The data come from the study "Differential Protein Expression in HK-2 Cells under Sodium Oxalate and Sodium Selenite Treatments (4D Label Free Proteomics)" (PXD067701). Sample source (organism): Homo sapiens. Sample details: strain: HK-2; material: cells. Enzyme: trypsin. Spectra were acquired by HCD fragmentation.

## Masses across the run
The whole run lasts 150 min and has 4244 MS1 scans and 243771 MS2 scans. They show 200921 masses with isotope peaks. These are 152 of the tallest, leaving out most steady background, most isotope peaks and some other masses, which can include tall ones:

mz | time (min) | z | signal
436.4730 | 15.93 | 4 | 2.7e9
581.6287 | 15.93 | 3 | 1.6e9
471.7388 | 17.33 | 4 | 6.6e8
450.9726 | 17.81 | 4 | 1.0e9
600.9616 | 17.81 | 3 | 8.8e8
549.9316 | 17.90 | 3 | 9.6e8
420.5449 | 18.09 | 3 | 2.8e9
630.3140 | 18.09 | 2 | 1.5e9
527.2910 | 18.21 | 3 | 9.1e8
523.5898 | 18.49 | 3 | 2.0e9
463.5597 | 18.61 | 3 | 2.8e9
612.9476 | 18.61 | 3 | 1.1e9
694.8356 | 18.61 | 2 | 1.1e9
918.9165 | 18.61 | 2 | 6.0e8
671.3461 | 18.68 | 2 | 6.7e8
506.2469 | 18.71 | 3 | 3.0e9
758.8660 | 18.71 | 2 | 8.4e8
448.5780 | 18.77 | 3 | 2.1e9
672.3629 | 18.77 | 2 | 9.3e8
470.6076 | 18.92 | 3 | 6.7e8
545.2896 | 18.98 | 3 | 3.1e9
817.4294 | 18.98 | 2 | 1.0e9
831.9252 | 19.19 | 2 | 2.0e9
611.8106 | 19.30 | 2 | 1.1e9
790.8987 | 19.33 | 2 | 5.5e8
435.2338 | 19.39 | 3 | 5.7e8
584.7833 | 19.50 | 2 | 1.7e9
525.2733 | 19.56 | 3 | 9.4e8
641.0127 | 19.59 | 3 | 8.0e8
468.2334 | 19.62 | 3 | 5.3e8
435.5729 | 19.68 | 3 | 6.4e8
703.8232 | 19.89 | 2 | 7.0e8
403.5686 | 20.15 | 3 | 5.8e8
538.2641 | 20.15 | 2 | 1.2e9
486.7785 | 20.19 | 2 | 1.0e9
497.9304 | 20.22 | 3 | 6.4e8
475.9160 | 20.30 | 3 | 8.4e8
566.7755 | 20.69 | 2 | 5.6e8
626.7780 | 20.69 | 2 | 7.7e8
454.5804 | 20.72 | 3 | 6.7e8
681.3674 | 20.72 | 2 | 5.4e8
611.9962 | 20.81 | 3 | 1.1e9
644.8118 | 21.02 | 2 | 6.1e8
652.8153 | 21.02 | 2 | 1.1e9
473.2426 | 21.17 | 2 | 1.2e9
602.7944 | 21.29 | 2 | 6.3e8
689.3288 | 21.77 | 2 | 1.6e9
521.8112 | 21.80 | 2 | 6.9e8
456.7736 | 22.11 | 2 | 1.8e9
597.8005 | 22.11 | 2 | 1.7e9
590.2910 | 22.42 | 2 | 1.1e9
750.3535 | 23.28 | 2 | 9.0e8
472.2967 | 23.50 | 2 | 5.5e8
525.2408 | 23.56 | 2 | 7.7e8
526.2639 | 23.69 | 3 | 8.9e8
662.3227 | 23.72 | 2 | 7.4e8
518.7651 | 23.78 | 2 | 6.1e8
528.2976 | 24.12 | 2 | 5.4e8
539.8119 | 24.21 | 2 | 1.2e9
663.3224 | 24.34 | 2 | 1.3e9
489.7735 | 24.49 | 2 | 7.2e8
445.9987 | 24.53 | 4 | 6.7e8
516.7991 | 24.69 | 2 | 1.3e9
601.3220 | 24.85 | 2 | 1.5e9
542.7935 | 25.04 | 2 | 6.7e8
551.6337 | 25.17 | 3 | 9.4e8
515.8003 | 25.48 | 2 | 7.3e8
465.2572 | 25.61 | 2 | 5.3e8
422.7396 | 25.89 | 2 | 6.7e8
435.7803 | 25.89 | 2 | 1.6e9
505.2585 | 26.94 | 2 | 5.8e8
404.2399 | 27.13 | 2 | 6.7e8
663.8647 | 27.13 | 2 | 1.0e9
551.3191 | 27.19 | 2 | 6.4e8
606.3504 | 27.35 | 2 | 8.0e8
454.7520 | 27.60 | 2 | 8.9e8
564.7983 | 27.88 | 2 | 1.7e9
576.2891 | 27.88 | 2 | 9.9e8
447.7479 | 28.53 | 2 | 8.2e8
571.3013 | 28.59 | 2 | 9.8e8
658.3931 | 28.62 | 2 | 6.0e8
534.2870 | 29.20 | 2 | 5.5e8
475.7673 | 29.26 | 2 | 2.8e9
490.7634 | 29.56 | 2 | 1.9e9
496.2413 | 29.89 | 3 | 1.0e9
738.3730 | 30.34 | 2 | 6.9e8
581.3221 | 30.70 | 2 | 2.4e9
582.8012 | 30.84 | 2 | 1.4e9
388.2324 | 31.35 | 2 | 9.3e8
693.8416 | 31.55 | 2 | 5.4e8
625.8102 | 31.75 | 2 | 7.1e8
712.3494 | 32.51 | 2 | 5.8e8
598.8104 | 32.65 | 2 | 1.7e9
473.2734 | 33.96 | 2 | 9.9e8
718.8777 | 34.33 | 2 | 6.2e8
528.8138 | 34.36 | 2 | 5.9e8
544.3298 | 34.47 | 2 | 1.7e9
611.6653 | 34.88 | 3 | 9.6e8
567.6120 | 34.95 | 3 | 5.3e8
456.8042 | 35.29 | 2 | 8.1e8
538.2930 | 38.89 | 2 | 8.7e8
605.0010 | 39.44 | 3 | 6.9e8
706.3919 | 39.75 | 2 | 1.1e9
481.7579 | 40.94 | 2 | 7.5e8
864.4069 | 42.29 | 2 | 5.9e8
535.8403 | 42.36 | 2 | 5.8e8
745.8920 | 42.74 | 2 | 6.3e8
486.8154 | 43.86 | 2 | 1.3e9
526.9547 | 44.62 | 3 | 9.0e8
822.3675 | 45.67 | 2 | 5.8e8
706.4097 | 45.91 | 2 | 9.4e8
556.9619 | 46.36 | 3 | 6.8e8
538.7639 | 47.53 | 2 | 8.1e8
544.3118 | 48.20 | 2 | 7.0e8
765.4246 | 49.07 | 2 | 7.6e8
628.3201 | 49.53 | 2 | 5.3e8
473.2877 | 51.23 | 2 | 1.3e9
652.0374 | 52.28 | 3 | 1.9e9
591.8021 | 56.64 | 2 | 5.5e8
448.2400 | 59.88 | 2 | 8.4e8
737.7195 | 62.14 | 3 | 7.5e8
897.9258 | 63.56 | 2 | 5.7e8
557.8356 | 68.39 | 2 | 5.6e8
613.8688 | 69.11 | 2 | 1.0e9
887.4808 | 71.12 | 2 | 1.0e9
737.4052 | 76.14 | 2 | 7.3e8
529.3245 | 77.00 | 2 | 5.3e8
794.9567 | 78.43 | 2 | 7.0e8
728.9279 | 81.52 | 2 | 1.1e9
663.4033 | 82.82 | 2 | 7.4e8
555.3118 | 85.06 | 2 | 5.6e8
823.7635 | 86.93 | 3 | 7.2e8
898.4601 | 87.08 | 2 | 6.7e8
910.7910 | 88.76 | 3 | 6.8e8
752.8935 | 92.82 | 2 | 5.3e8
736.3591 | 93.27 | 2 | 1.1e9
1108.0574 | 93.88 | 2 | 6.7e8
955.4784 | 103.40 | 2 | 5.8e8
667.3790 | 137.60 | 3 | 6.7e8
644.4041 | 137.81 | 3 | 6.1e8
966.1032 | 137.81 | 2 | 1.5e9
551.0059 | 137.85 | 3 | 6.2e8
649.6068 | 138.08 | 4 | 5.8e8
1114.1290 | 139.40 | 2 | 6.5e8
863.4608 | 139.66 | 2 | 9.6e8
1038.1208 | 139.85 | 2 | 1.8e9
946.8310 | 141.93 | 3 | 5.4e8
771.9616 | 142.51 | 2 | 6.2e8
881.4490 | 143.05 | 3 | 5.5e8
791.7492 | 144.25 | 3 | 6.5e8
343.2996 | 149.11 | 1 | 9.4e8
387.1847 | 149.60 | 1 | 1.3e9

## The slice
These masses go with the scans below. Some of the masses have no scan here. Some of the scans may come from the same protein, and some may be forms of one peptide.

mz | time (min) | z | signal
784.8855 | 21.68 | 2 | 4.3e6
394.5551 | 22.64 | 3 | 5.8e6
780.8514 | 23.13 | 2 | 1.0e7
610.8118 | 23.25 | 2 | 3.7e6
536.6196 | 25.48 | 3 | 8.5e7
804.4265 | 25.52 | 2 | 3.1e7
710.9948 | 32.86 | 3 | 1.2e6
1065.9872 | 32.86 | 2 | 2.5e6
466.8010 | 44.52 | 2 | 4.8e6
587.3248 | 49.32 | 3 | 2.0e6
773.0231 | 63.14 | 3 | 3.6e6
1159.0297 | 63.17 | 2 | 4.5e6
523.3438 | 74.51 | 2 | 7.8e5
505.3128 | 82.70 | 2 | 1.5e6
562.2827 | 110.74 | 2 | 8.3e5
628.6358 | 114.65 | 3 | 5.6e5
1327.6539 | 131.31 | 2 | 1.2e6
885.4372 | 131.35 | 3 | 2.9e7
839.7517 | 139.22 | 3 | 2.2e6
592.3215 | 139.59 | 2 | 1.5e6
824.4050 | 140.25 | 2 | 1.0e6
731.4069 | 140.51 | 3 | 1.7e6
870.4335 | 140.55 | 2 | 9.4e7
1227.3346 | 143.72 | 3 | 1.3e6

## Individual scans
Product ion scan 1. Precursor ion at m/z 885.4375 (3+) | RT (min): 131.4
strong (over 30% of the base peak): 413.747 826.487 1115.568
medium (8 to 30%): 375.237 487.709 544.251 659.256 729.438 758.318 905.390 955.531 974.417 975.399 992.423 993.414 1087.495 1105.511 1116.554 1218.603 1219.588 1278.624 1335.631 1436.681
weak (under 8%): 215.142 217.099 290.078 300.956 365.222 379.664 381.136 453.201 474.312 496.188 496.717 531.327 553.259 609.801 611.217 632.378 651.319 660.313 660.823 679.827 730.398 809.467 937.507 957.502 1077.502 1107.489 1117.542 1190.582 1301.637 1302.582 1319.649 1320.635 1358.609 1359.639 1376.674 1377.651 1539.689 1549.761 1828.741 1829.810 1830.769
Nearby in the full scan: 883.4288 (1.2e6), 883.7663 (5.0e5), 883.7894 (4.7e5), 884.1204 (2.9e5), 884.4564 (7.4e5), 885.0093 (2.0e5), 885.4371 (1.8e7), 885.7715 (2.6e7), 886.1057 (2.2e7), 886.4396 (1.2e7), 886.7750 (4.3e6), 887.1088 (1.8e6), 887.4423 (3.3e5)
Peak labels:
375.237,y3
474.312,y4
531.327,y5
632.378,y6
729.438,y7
365.222,y7^2
826.487,y8
413.747,y8^2
955.531,y9
1115.568,y10
1278.624,y11
1335.631,y12
1436.681,y13
1549.761,y14
496.188,b5
659.256,b6
758.318,b7
379.664,b7^2
905.390,b8
453.201,b8^2
992.423,b9
496.717,b9^2
1105.511,b10
553.259,b10^2
1218.603,b11
609.801,b11^2
1319.649,b12
660.313,b12^2
1376.674,b13
809.467,y8-NH3
937.507,y9-H2O
974.417,b9-H2O
487.709,b9-H2O^2
1087.495,b10-H2O
544.251,b10-H2O^2
1301.637,b12-H2O
651.319,b12-H2O^2
679.827,b13-H2O^2
215.142,int. LT
Proposed peptides:
1. HGGEDYVFSLLTGYC(+57.02)EPPTGVSLR, probability 99%
Source protein: Cytochrome c1, heme protein, mitochondrial (CYC1, P08574)

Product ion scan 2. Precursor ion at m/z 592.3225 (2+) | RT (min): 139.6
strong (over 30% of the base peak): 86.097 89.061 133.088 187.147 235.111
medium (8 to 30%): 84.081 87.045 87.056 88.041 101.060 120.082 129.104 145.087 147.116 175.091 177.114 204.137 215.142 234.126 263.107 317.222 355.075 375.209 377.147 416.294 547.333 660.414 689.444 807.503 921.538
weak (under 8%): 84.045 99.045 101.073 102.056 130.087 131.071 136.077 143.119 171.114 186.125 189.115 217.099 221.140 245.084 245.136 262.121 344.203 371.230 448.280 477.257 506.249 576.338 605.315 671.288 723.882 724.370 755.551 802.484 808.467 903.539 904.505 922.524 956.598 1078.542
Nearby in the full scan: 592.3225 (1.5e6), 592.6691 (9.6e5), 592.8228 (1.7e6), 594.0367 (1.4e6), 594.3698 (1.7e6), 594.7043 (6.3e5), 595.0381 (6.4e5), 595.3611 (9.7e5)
Peak labels:
147.116,y1
204.137,y2
317.222,y3
416.294,y4
547.333,y5
660.414,y6
807.503,y7
921.538,y8
263.107,b2
377.147,b3
129.104,y1-H2O
130.087,y1-NH3
186.125,y2-H2O
904.505,y8-NH3
88.041,a1
235.111,a2
143.119,int. LG-CO
171.114,int. LG
234.126,int. FN-CO
245.136,int. LM
262.121,int. FN
344.203,int. LMV
375.209,int. NFL
506.249,int. NFLM
84.081,Imm-K-NH3
86.097,Imm-L/I
87.056,Imm-N
120.082,Imm-F
Proposed peptides:
1. DFNFLMVLGK, probability 99%
Source protein: Protein kinase C alpha type (PRKCA, P17252) (or a close relative)

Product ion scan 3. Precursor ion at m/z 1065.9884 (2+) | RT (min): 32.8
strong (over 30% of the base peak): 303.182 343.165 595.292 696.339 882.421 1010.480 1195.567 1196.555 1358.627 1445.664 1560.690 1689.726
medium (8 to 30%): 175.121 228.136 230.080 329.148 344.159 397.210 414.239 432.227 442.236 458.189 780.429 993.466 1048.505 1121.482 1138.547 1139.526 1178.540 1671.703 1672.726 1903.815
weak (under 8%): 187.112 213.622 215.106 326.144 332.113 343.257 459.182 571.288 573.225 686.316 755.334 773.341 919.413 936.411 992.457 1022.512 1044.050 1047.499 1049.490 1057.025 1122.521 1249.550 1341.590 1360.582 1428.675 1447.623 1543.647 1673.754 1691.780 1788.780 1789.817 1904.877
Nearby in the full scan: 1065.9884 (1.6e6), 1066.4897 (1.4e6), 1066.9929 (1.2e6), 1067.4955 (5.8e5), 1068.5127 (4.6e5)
Peak labels:
175.121,y1
303.182,y2
432.227,y3
595.292,y4
696.339,y5
882.421,y6
1010.480,y7
1138.547,y8
1195.567,y9
1358.627,y10
1445.664,y11
1560.690,y12
1689.726,y13
1788.780,y14
1903.815,y15
228.136,b2
343.165,b3
442.236,b4
571.288,b5
686.316,b6
773.341,b7
936.411,b8
1121.482,b10
1249.550,b11
992.457,y7-H2O
993.466,y7-NH3
1178.540,y9-NH3
1341.590,y10-NH3
1543.647,y12-NH3
1671.703,y13-H2O
1672.726,y13-NH3
326.144,b3-NH3
755.334,b7-H2O
414.239,a4
187.112,int. DV-CO
215.106,int. DV
230.080,int. ND
329.148,int. NDV
332.113,int. EDS
Proposed peptides:
1. INDVEDSYGQQWTYEQR, probability 99%
Source protein: Sodium/potassium-transporting ATPase subunit alpha-1 (ATP1A1, P05023)

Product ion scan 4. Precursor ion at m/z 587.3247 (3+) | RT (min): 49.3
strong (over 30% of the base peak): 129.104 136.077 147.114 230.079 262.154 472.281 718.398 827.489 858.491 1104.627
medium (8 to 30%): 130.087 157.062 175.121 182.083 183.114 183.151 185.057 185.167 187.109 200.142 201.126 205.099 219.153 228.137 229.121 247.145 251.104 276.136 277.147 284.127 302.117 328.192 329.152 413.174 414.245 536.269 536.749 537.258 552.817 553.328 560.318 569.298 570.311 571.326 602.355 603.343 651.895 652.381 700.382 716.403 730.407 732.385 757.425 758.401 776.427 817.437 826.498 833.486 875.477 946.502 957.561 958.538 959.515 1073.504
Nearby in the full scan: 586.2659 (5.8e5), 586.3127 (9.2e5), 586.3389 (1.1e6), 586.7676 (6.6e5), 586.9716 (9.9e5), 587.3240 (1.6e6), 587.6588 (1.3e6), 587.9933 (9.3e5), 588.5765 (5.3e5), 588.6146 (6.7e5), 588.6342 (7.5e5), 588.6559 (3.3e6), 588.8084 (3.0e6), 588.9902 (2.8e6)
Peak labels:
147.114,y1
957.561,y8
1104.627,y9
552.817,y9^2
602.355,y10^2
284.127,b3
129.104,y1-H2O
130.087,y1-NH3
730.407,y13-NH3^2
Proposed peptides:
1. PADMAAVFINLEDLIK, probability 30%
2. none of these, probability 70%
Source protein: Guanine nucleotide exchange factor VAV2 (VAV2, P52735), if the peptide is right

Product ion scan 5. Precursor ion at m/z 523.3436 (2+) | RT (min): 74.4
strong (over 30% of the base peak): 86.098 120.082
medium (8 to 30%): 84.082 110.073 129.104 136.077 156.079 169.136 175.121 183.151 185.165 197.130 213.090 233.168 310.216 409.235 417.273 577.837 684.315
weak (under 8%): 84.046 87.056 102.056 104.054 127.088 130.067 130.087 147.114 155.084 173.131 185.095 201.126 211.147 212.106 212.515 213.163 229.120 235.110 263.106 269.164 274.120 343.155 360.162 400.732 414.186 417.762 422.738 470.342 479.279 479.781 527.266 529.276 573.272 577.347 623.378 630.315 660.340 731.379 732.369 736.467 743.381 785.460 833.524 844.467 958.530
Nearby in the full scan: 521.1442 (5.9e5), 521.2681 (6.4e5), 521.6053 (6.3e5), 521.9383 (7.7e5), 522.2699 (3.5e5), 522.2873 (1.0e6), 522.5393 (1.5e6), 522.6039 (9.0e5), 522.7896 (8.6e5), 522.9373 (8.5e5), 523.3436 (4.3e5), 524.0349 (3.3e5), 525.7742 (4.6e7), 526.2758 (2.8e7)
Peak labels:
147.114,y1
623.378,y5
736.467,y6
833.524,y7
213.163,b2
310.216,b3
129.104,y1-H2O
130.087,y1-NH3
185.165,a2
84.082,Imm-K-NH3
86.098,Imm-L/I
136.077,Imm-Y
Proposed peptides:
1. LVPLVYTIK, probability 55%
2. none of these, probability 45%
Source protein: Cytochrome c1, heme protein, mitochondrial (CYC1, P08574), if the peptide is right

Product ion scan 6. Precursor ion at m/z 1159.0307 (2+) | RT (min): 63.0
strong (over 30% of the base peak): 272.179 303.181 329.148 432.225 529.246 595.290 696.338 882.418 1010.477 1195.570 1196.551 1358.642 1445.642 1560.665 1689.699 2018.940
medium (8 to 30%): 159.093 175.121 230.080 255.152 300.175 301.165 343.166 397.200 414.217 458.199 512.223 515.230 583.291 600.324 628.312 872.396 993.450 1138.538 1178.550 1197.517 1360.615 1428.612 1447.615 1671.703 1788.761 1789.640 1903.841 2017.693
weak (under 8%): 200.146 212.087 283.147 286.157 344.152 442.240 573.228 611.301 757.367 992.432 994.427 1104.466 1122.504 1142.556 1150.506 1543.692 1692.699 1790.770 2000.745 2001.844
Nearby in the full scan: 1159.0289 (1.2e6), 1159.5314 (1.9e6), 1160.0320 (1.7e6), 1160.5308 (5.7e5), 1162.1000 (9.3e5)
Against scan 3, this peptide measures about 186.08 Da heavier. Recurring here: scan 3's y8, y9, y10, y11, y12, y13, y14 and y15. Shifted by that mass: that scan's b2 to 414.217 (b3 here), b3 to 529.246 (b4 here), b4 to 628.312 (b5 here), b5 to 757.367 (b6 here), b6 to 872.396 (b7 here).
Peak labels:
175.121,y1
303.181,y2
432.225,y3
595.290,y4
696.338,y5
882.418,y6
1010.477,y7
1138.538,y8
1195.570,y9
1358.642,y10
1445.642,y11
1560.665,y12
1689.699,y13
1788.761,y14
1903.841,y15
300.175,b2
414.217,b3
529.246,b4
628.312,b5
757.367,b6
872.396,b7
1122.504,b9
286.157,y2-NH3
993.450,y7-NH3
1178.550,y9-NH3
1428.612,y11-NH3
1671.703,y13-H2O
512.223,b4-NH3
1104.466,b9-H2O
272.179,a2
600.324,a5
1150.506,parent-NH3^2
230.080,int. ND
329.148,int. NDV
343.166,int. IND
159.093,Imm-W
Proposed peptides:
1. WINDVEDSYGQQWTYEQR, probability 99%
Source protein: Sodium/potassium-transporting ATPase subunit alpha-1 (ATP1A1, P05023)

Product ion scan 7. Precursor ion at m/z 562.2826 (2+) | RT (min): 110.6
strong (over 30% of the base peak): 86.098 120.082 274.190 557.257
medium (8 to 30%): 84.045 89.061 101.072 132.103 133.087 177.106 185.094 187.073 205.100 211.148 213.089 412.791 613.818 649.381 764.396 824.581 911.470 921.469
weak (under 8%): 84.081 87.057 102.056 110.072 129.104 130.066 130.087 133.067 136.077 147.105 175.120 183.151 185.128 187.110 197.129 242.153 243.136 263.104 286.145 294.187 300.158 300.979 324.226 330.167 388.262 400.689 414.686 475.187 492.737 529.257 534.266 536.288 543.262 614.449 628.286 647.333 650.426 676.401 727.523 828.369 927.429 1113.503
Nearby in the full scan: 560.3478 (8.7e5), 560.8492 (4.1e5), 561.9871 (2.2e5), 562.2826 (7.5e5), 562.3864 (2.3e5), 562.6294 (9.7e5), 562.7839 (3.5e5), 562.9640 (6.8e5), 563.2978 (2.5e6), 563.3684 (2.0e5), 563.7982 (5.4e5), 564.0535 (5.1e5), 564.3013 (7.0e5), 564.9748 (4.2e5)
Peak labels:
175.120,y1
274.190,y2
536.288,y4
764.396,y6
911.470,y7
213.089,b2
475.187,b4
185.094,a2
86.098,Imm-L/I
120.082,Imm-F
Proposed peptides:
1. DPFDLFDVR, probability 99%
Source protein: Guanine nucleotide exchange factor VAV2 (VAV2, P52735)

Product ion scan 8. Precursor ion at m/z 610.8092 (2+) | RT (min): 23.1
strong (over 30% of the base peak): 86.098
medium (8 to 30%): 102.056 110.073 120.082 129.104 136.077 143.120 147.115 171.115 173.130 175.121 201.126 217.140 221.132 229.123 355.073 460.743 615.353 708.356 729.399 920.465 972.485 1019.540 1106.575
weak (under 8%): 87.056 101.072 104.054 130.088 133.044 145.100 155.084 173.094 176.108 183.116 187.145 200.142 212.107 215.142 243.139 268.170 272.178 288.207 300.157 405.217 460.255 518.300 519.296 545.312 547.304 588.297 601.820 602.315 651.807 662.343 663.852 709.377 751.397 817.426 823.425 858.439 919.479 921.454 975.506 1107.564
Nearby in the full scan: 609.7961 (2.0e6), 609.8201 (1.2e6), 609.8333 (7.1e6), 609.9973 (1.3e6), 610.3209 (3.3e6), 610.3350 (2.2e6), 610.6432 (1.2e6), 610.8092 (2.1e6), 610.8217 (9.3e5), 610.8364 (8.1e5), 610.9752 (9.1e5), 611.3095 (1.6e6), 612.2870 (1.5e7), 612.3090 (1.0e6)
Peak labels:
175.121,y1
405.217,y3
518.300,y4
615.353,y5
729.399,y6
858.439,y7
972.485,y8
221.132,a2
86.098,Imm-L/I
87.056,Imm-N
102.056,Imm-E
120.082,Imm-F
Proposed peptides:
1. FTNENPLETR, probability 95%
Source protein: Sodium/potassium-transporting ATPase subunit alpha-1 (ATP1A1, P05023)

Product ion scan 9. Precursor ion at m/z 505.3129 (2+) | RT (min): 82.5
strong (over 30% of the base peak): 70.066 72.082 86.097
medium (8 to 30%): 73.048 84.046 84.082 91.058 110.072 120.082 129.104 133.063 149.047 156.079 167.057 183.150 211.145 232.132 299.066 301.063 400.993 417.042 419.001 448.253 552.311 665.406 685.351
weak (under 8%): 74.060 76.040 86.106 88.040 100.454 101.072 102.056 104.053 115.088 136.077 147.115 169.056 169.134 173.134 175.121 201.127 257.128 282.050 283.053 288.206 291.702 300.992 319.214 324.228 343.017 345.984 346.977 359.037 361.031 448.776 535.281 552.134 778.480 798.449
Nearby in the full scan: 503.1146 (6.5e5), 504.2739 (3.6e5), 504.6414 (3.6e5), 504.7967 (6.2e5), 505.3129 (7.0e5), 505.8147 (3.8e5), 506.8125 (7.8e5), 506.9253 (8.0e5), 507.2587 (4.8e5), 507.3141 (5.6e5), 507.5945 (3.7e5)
Peak labels:
76.040,y1
133.063,y2
232.132,y3
211.145,b2
324.228,b3
552.311,b5
665.406,b6
778.480,b7
535.281,b5-NH3
183.150,a2
70.066,Imm-P
72.082,Imm-V
86.097,Imm-L/I
Proposed peptides:
1. IPINNIIVGG, probability 99%
Source protein: Protein transport protein Sec61 subunit gamma (SEC61G, P60059)

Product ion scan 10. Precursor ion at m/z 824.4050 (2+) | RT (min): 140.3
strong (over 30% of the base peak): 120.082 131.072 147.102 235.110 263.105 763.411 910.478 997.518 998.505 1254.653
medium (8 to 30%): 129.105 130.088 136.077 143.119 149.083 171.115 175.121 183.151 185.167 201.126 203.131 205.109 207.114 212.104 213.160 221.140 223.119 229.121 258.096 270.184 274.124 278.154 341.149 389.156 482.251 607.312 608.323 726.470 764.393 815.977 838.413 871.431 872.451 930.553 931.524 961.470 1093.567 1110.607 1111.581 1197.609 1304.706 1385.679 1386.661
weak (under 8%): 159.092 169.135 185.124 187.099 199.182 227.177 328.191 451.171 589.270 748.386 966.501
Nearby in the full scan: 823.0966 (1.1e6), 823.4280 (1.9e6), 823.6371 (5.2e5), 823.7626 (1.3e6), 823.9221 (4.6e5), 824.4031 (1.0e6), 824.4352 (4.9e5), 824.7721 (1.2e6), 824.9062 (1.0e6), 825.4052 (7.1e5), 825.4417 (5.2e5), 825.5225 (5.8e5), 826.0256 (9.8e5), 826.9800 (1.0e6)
Peak labels:
278.154,y2
607.312,y5
763.411,y7
910.478,y8
997.518,y9
1110.607,y10
1197.609,y11
1254.653,y12
1385.679,y13
263.105,b2
451.171,b4
129.105,y1-H2O
130.088,y1-NH3
1093.567,y10-NH3
235.110,a2
120.082,Imm-F
Proposed peptides:
1. DFMGSLSFGVSELMK, probability 99%
Source protein: Protein kinase C alpha type (PRKCA, P17252)

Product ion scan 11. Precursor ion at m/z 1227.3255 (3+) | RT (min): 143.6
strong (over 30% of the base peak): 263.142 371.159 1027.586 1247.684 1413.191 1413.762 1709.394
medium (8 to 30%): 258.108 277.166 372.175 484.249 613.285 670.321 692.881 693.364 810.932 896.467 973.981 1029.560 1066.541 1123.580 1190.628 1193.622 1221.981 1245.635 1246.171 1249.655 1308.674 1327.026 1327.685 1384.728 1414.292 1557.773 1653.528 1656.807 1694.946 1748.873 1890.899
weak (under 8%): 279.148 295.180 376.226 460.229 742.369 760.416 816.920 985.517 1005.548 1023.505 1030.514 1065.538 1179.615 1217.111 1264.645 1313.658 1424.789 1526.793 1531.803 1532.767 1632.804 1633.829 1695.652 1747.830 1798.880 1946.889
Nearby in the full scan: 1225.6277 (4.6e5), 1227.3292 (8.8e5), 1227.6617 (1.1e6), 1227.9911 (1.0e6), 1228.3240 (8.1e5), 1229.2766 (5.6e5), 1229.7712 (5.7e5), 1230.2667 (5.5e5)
Peak labels:
760.416,y6
1027.586,y9
1190.628,y10
1247.684,y11
1384.728,y12
1531.803,y13
816.920,y14^2
1747.830,y15
973.981,y17^2
1030.514,y18^2
1179.615,y21^2
1264.645,y23^2
371.159,b4
484.249,b5
613.285,b6
1065.538,b11
810.932,b17^2
1217.111,b24^2
1245.635,b25^2
1532.767,b16-NH3
1066.541,b22-NH3^2
258.108,int. AGE
372.175,int. ELE
Proposed peptides:
1. (+42.01)-AAGELEGGKPLSGLLNALAQDTFHGYPGITEELLR, probability 90%
Source protein: COMM domain-containing protein 1 (COMMD1, Q8N668)

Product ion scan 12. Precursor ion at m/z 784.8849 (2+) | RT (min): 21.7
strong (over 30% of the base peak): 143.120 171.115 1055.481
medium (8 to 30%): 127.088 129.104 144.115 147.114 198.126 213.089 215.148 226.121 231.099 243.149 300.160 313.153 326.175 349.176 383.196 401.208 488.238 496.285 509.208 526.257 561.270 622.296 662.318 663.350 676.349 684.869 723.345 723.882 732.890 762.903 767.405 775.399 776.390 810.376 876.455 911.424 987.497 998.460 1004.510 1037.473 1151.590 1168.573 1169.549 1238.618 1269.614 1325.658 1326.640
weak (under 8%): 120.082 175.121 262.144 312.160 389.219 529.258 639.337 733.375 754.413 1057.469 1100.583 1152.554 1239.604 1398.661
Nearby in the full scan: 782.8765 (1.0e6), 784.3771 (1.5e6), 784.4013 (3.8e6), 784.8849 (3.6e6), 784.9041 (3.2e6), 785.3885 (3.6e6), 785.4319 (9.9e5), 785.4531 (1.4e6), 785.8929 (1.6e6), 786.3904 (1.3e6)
Peak labels:
147.114,y1
262.144,y2
349.176,y3
509.208,y4
622.296,y5
723.345,y6
810.376,y7
911.424,y8
998.460,y9
1055.481,y10
1168.573,y11
1269.614,y12
1398.661,y13
171.115,b2
300.160,b3
401.208,b4
129.104,y1-H2O
1037.473,y10-H2O
383.196,b4-H2O
496.285,b5-H2O
143.120,a2
213.089,int. ET-H2O
231.099,int. ET
Proposed peptides:
1. AVETLGSTSTIC(+57.02)SDK, probability 99%
Source protein: Sodium/potassium-transporting ATPase subunit alpha-1 (ATP1A1, P05023) (or a close relative)

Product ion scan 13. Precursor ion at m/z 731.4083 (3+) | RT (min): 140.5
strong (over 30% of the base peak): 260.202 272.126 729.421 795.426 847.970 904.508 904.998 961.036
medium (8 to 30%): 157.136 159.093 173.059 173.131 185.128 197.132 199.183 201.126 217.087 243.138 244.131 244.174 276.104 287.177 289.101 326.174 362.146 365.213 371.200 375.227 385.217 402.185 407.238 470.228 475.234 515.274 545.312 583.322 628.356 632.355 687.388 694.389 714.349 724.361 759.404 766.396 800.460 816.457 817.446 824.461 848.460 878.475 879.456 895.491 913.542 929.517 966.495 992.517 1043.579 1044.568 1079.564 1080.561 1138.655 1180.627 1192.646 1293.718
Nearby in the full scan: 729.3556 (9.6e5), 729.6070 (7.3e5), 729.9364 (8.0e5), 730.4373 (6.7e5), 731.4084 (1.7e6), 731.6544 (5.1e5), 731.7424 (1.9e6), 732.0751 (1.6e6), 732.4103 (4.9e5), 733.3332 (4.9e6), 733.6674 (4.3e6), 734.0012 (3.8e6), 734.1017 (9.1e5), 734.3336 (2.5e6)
Peak labels:
260.202,y2
375.227,y3
632.355,y6
729.421,y7
365.213,y7^2
816.457,y8
929.517,y9
1043.579,y10
1180.627,y11
1293.718,y12
847.970,y15^2
904.508,y16^2
961.036,y17^2
173.059,b2
272.126,b3
385.217,b4
895.491,y16-H2O^2
244.131,a3
402.185,int. LC(+57.02)Q
470.228,int. PGSID
Proposed peptides:
1. DGVLLC(+57.02)QLLHNLSPGSIDLK, probability 99%
Source protein: Guanine nucleotide exchange factor VAV2 (VAV2, P52735)

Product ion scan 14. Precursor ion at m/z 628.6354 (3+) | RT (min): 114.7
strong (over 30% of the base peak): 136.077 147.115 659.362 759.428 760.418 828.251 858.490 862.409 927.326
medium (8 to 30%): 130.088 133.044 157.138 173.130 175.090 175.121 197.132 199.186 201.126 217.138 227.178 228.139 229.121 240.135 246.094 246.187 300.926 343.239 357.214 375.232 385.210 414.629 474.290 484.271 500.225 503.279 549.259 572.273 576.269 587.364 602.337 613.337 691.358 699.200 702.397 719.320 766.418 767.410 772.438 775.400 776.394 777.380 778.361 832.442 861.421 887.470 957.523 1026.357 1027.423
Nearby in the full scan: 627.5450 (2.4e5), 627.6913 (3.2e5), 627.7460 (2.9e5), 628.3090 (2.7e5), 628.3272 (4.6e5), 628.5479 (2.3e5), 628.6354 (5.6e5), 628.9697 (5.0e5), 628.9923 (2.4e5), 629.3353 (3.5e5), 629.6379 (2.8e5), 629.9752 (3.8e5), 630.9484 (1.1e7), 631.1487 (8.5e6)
Peak labels:
147.115,y1
474.290,y4
702.397,y6
759.428,y7
858.490,y8
699.200,b6
828.251,b7
927.326,b8
1026.357,b9
130.088,y1-NH3
357.214,y3-H2O
500.225,b5-NH3
385.210,int. VGDL
Proposed peptides:
1. MSINAEEVVVGDLVEVK plus an iron(III) ion in place of three protons (+52.911 Da), site not determined, probability 90%
Source protein: Sodium/potassium-transporting ATPase subunit alpha-1 (ATP1A1, P05023)

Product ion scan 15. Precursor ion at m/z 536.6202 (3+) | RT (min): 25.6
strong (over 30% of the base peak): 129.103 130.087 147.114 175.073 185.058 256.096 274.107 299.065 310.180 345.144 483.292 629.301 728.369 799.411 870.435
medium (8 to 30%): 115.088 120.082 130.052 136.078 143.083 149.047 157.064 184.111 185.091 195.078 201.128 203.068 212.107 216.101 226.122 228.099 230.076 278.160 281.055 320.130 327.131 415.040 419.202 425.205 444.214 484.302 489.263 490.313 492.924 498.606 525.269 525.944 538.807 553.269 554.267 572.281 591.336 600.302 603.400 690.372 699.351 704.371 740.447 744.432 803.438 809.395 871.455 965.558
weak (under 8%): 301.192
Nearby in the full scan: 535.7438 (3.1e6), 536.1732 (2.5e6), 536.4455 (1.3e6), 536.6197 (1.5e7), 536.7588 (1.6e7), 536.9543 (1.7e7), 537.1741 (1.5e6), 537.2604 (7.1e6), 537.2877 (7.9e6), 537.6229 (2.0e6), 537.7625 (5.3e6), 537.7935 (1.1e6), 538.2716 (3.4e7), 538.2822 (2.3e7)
Peak labels:
147.114,y1
278.160,y2
490.313,y4
603.400,y5
740.447,y6
965.558,y8
483.292,y8^2
591.336,y10^2
498.606,y13^3
212.107,b2
129.103,y1-H2O
130.087,y1-NH3
538.807,y9-H2O^2
690.372,y12-NH3^2
195.078,b2-NH3
184.111,a2
Proposed peptides:
1. NPNTSEPQHLLVMK, probability 90%
Source protein: Sodium/potassium-transporting ATPase subunit alpha-1 (ATP1A1, P05023)

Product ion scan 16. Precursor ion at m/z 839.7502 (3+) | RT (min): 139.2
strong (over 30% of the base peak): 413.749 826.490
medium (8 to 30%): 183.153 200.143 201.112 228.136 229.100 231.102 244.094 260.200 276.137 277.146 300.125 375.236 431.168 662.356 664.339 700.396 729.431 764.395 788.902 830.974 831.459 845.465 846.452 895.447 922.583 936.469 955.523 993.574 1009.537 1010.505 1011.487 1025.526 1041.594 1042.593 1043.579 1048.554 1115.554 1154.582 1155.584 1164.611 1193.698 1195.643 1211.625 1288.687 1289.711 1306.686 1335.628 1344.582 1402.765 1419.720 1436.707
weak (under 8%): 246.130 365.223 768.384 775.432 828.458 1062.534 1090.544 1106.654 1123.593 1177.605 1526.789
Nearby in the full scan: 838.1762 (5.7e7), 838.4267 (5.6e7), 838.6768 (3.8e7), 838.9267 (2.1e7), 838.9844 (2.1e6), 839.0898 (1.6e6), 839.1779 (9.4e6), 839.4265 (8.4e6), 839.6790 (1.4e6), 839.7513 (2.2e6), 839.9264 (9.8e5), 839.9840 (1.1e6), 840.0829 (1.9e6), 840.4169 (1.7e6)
Against scan 1, the neutral mass is about 137.06 Da lighter. The peaks in common include that scan's y7, y7^2, y8, y8^2, y9, y10, y12 and y13.
Peak labels:
375.236,y3
729.431,y7
365.223,y7^2
826.490,y8
413.749,y8^2
955.523,y9
1115.554,y10
1335.628,y12
1436.707,y13
244.094,b3
Proposed peptides:
1. GGEDYVFSLLTGYC(+57.02)EPPTGVSLR, probability 90%
Source protein: Cytochrome c1, heme protein, mitochondrial (CYC1, P08574)

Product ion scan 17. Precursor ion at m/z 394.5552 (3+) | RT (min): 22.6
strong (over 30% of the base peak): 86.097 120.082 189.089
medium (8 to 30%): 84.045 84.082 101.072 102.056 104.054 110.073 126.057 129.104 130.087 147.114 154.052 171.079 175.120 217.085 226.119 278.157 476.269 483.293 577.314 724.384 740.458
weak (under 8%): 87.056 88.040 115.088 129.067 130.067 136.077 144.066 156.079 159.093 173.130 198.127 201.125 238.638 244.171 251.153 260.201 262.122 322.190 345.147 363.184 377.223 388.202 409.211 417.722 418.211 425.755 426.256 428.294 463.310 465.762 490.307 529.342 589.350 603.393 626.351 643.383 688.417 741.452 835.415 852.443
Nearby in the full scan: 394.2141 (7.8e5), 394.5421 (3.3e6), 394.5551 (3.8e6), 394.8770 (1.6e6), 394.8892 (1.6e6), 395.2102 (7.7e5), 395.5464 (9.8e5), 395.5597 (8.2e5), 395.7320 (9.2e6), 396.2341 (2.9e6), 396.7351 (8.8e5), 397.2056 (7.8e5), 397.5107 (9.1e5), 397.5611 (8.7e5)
Against scan 15, this peptide measures about 426.19 Da lighter. Recurring here: scan 15's y1, y2, y4, y5, y6 and y8^2.
Peak labels:
147.114,y1
278.157,y2
377.223,y3
490.307,y4
603.393,y5
740.458,y6
483.293,y8^2
217.085,b2
129.104,y1-H2O
130.087,y1-NH3
426.256,y7-NH3^2
189.089,a2
198.127,int. PQ-CO
226.119,int. PQ
251.153,int. HL
363.184,int. PQH
463.310,int. HLLV
476.269,int. PQHL
589.350,int. PQHLL
688.417,int. PQHLLV
84.045,Imm-E-H2O
84.082,Imm-K-NH3
86.097,Imm-L/I
101.072,Imm-Q
102.056,Imm-E
104.054,Imm-M
110.073,Imm-H
Proposed peptides:
1. SEPQHLLVMK, probability 99%
Source protein: Sodium/potassium-transporting ATPase subunit alpha-1 (ATP1A1, P05023)

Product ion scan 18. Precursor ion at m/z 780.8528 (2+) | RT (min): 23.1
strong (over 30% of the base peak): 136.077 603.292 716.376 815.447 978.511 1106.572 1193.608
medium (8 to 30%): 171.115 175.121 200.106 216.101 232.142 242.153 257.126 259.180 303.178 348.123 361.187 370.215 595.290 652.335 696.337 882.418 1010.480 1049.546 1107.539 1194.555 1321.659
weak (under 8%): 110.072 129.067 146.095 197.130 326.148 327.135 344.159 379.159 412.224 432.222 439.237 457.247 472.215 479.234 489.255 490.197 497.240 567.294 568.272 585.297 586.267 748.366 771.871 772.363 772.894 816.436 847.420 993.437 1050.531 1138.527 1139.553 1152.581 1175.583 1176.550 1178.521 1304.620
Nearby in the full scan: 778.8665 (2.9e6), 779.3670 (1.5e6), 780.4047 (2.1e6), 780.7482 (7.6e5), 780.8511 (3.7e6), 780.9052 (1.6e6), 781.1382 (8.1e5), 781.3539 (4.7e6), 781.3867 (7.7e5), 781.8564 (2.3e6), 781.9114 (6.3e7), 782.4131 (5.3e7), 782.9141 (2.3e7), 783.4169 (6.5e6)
Against scan 3, the neutral mass is about 570.27 Da lighter. The peaks in common include that scan's y1, y2, y3, y4, y5, y6, y7 and y8.
Peak labels:
175.121,y1
303.178,y2
432.222,y3
595.290,y4
696.337,y5
882.418,y6
1010.480,y7
1138.527,y8
993.437,y7-NH3
1178.521,y9-NH3
348.123,b3-H2O
136.077,Imm-Y
Proposed peptides:
1. DSYGQQWTYEQR, probability 99%
Source protein: Sodium/potassium-transporting ATPase subunit alpha-1 (ATP1A1, P05023) (or a close relative)

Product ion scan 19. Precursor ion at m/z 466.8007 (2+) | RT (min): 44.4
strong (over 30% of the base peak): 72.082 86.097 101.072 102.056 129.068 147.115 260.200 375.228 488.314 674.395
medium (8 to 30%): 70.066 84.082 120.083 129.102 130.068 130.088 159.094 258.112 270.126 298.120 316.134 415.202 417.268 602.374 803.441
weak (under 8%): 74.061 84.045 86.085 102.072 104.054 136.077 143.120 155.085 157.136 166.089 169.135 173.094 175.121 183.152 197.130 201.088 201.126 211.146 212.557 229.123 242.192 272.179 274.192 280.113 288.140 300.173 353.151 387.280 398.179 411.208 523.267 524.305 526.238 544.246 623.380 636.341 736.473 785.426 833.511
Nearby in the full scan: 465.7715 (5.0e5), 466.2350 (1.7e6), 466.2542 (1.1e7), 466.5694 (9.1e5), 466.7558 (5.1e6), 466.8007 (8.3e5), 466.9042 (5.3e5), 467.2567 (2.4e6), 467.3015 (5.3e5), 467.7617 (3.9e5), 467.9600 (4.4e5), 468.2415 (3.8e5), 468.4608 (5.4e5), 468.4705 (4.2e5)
Peak labels:
147.115,y1
260.200,y2
524.305,y4
623.380,y5
736.473,y6
833.511,y7
417.268,y7^2
197.130,b2
129.102,y1-H2O
130.088,y1-NH3
169.135,a2
70.066,Imm-P
72.082,Imm-V
74.061,Imm-T
84.082,Imm-K-NH3
86.097,Imm-L/I
136.077,Imm-Y
Proposed peptides:
1. VPLVYTIK, probability 99%
Source protein: Cytochrome c1, heme protein, mitochondrial (CYC1, P08574)

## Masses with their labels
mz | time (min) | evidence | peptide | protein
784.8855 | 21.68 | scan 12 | AVETLGSTSTIC(+57.02)SDK | ATP1A1 (or a close relative)
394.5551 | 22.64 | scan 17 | SEPQHLLVMK | ATP1A1
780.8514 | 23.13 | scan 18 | DSYGQQWTYEQR | ATP1A1 (or a close relative)
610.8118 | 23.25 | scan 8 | FTNENPLETR | ATP1A1
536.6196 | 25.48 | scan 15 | NPNTSEPQHLLVMK | ATP1A1
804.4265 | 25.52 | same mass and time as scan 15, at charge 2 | NPNTSEPQHLLVMK | ATP1A1
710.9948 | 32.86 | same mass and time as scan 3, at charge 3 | INDVEDSYGQQWTYEQR | ATP1A1
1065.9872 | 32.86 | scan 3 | INDVEDSYGQQWTYEQR | ATP1A1
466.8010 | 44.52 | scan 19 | VPLVYTIK | CYC1
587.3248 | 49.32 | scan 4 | PADMAAVFINLEDLIK (only a guess) | VAV2, if the peptide is right
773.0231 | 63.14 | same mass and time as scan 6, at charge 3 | WINDVEDSYGQQWTYEQR | ATP1A1
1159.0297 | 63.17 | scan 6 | WINDVEDSYGQQWTYEQR | ATP1A1
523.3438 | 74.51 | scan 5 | LVPLVYTIK (uncertain) | CYC1, if the peptide is right
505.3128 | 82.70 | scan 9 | IPINNIIVGG | SEC61G
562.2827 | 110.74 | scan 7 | DPFDLFDVR | VAV2
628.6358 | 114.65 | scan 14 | MSINAEEVVVGDLVEVK + an iron(III) ion in place of three protons (+52.911 Da) (site open) | ATP1A1
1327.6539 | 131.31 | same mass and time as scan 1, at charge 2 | HGGEDYVFSLLTGYC(+57.02)EPPTGVSLR | CYC1
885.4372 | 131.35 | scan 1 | HGGEDYVFSLLTGYC(+57.02)EPPTGVSLR | CYC1
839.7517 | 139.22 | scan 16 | GGEDYVFSLLTGYC(+57.02)EPPTGVSLR | CYC1
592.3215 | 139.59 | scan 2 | DFNFLMVLGK | PRKCA (or a close relative)
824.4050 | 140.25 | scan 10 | DFMGSLSFGVSELMK | PRKCA
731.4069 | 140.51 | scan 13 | DGVLLC(+57.02)QLLHNLSPGSIDLK | VAV2
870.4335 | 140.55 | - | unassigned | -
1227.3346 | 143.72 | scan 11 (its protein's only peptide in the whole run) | (+42.01)-AAGELEGGKPLSGLLNALAQDTFHGYPGITEELLR | COMMD1 (rests on one peptide)

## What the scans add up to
- Scans 1, 16 and 19: 3 peptides of Cytochrome c1, heme protein, mitochondrial (CYC1, P08574). These scans cover residues 205-228 and 300-307 of its 325 residues. Scan 5 may belong here too.
- Scans 2 and 10: 2 peptides of Protein kinase C alpha type (PRKCA, P17252). These scans cover residues 254-268 and 338-347 of its 672 residues. 1 of the peptides could also come from a close relative.
- Scans 3, 6, 8, 12, 14, 15, 17 and 18: 8 peptides of Sodium/potassium-transporting ATPase subunit alpha-1 (ATP1A1, P05023). These scans cover residues 178-194, 231-240, 363-377, 495-508 and 894-911 of its 1023 residues. 2 of the peptides could also come from a close relative.
- Scans 7 and 13: 2 peptides of Guanine nucleotide exchange factor VAV2 (VAV2, P52735). These scans cover residues 39-58 and 95-103 of its 878 residues. Scan 4 may belong here too.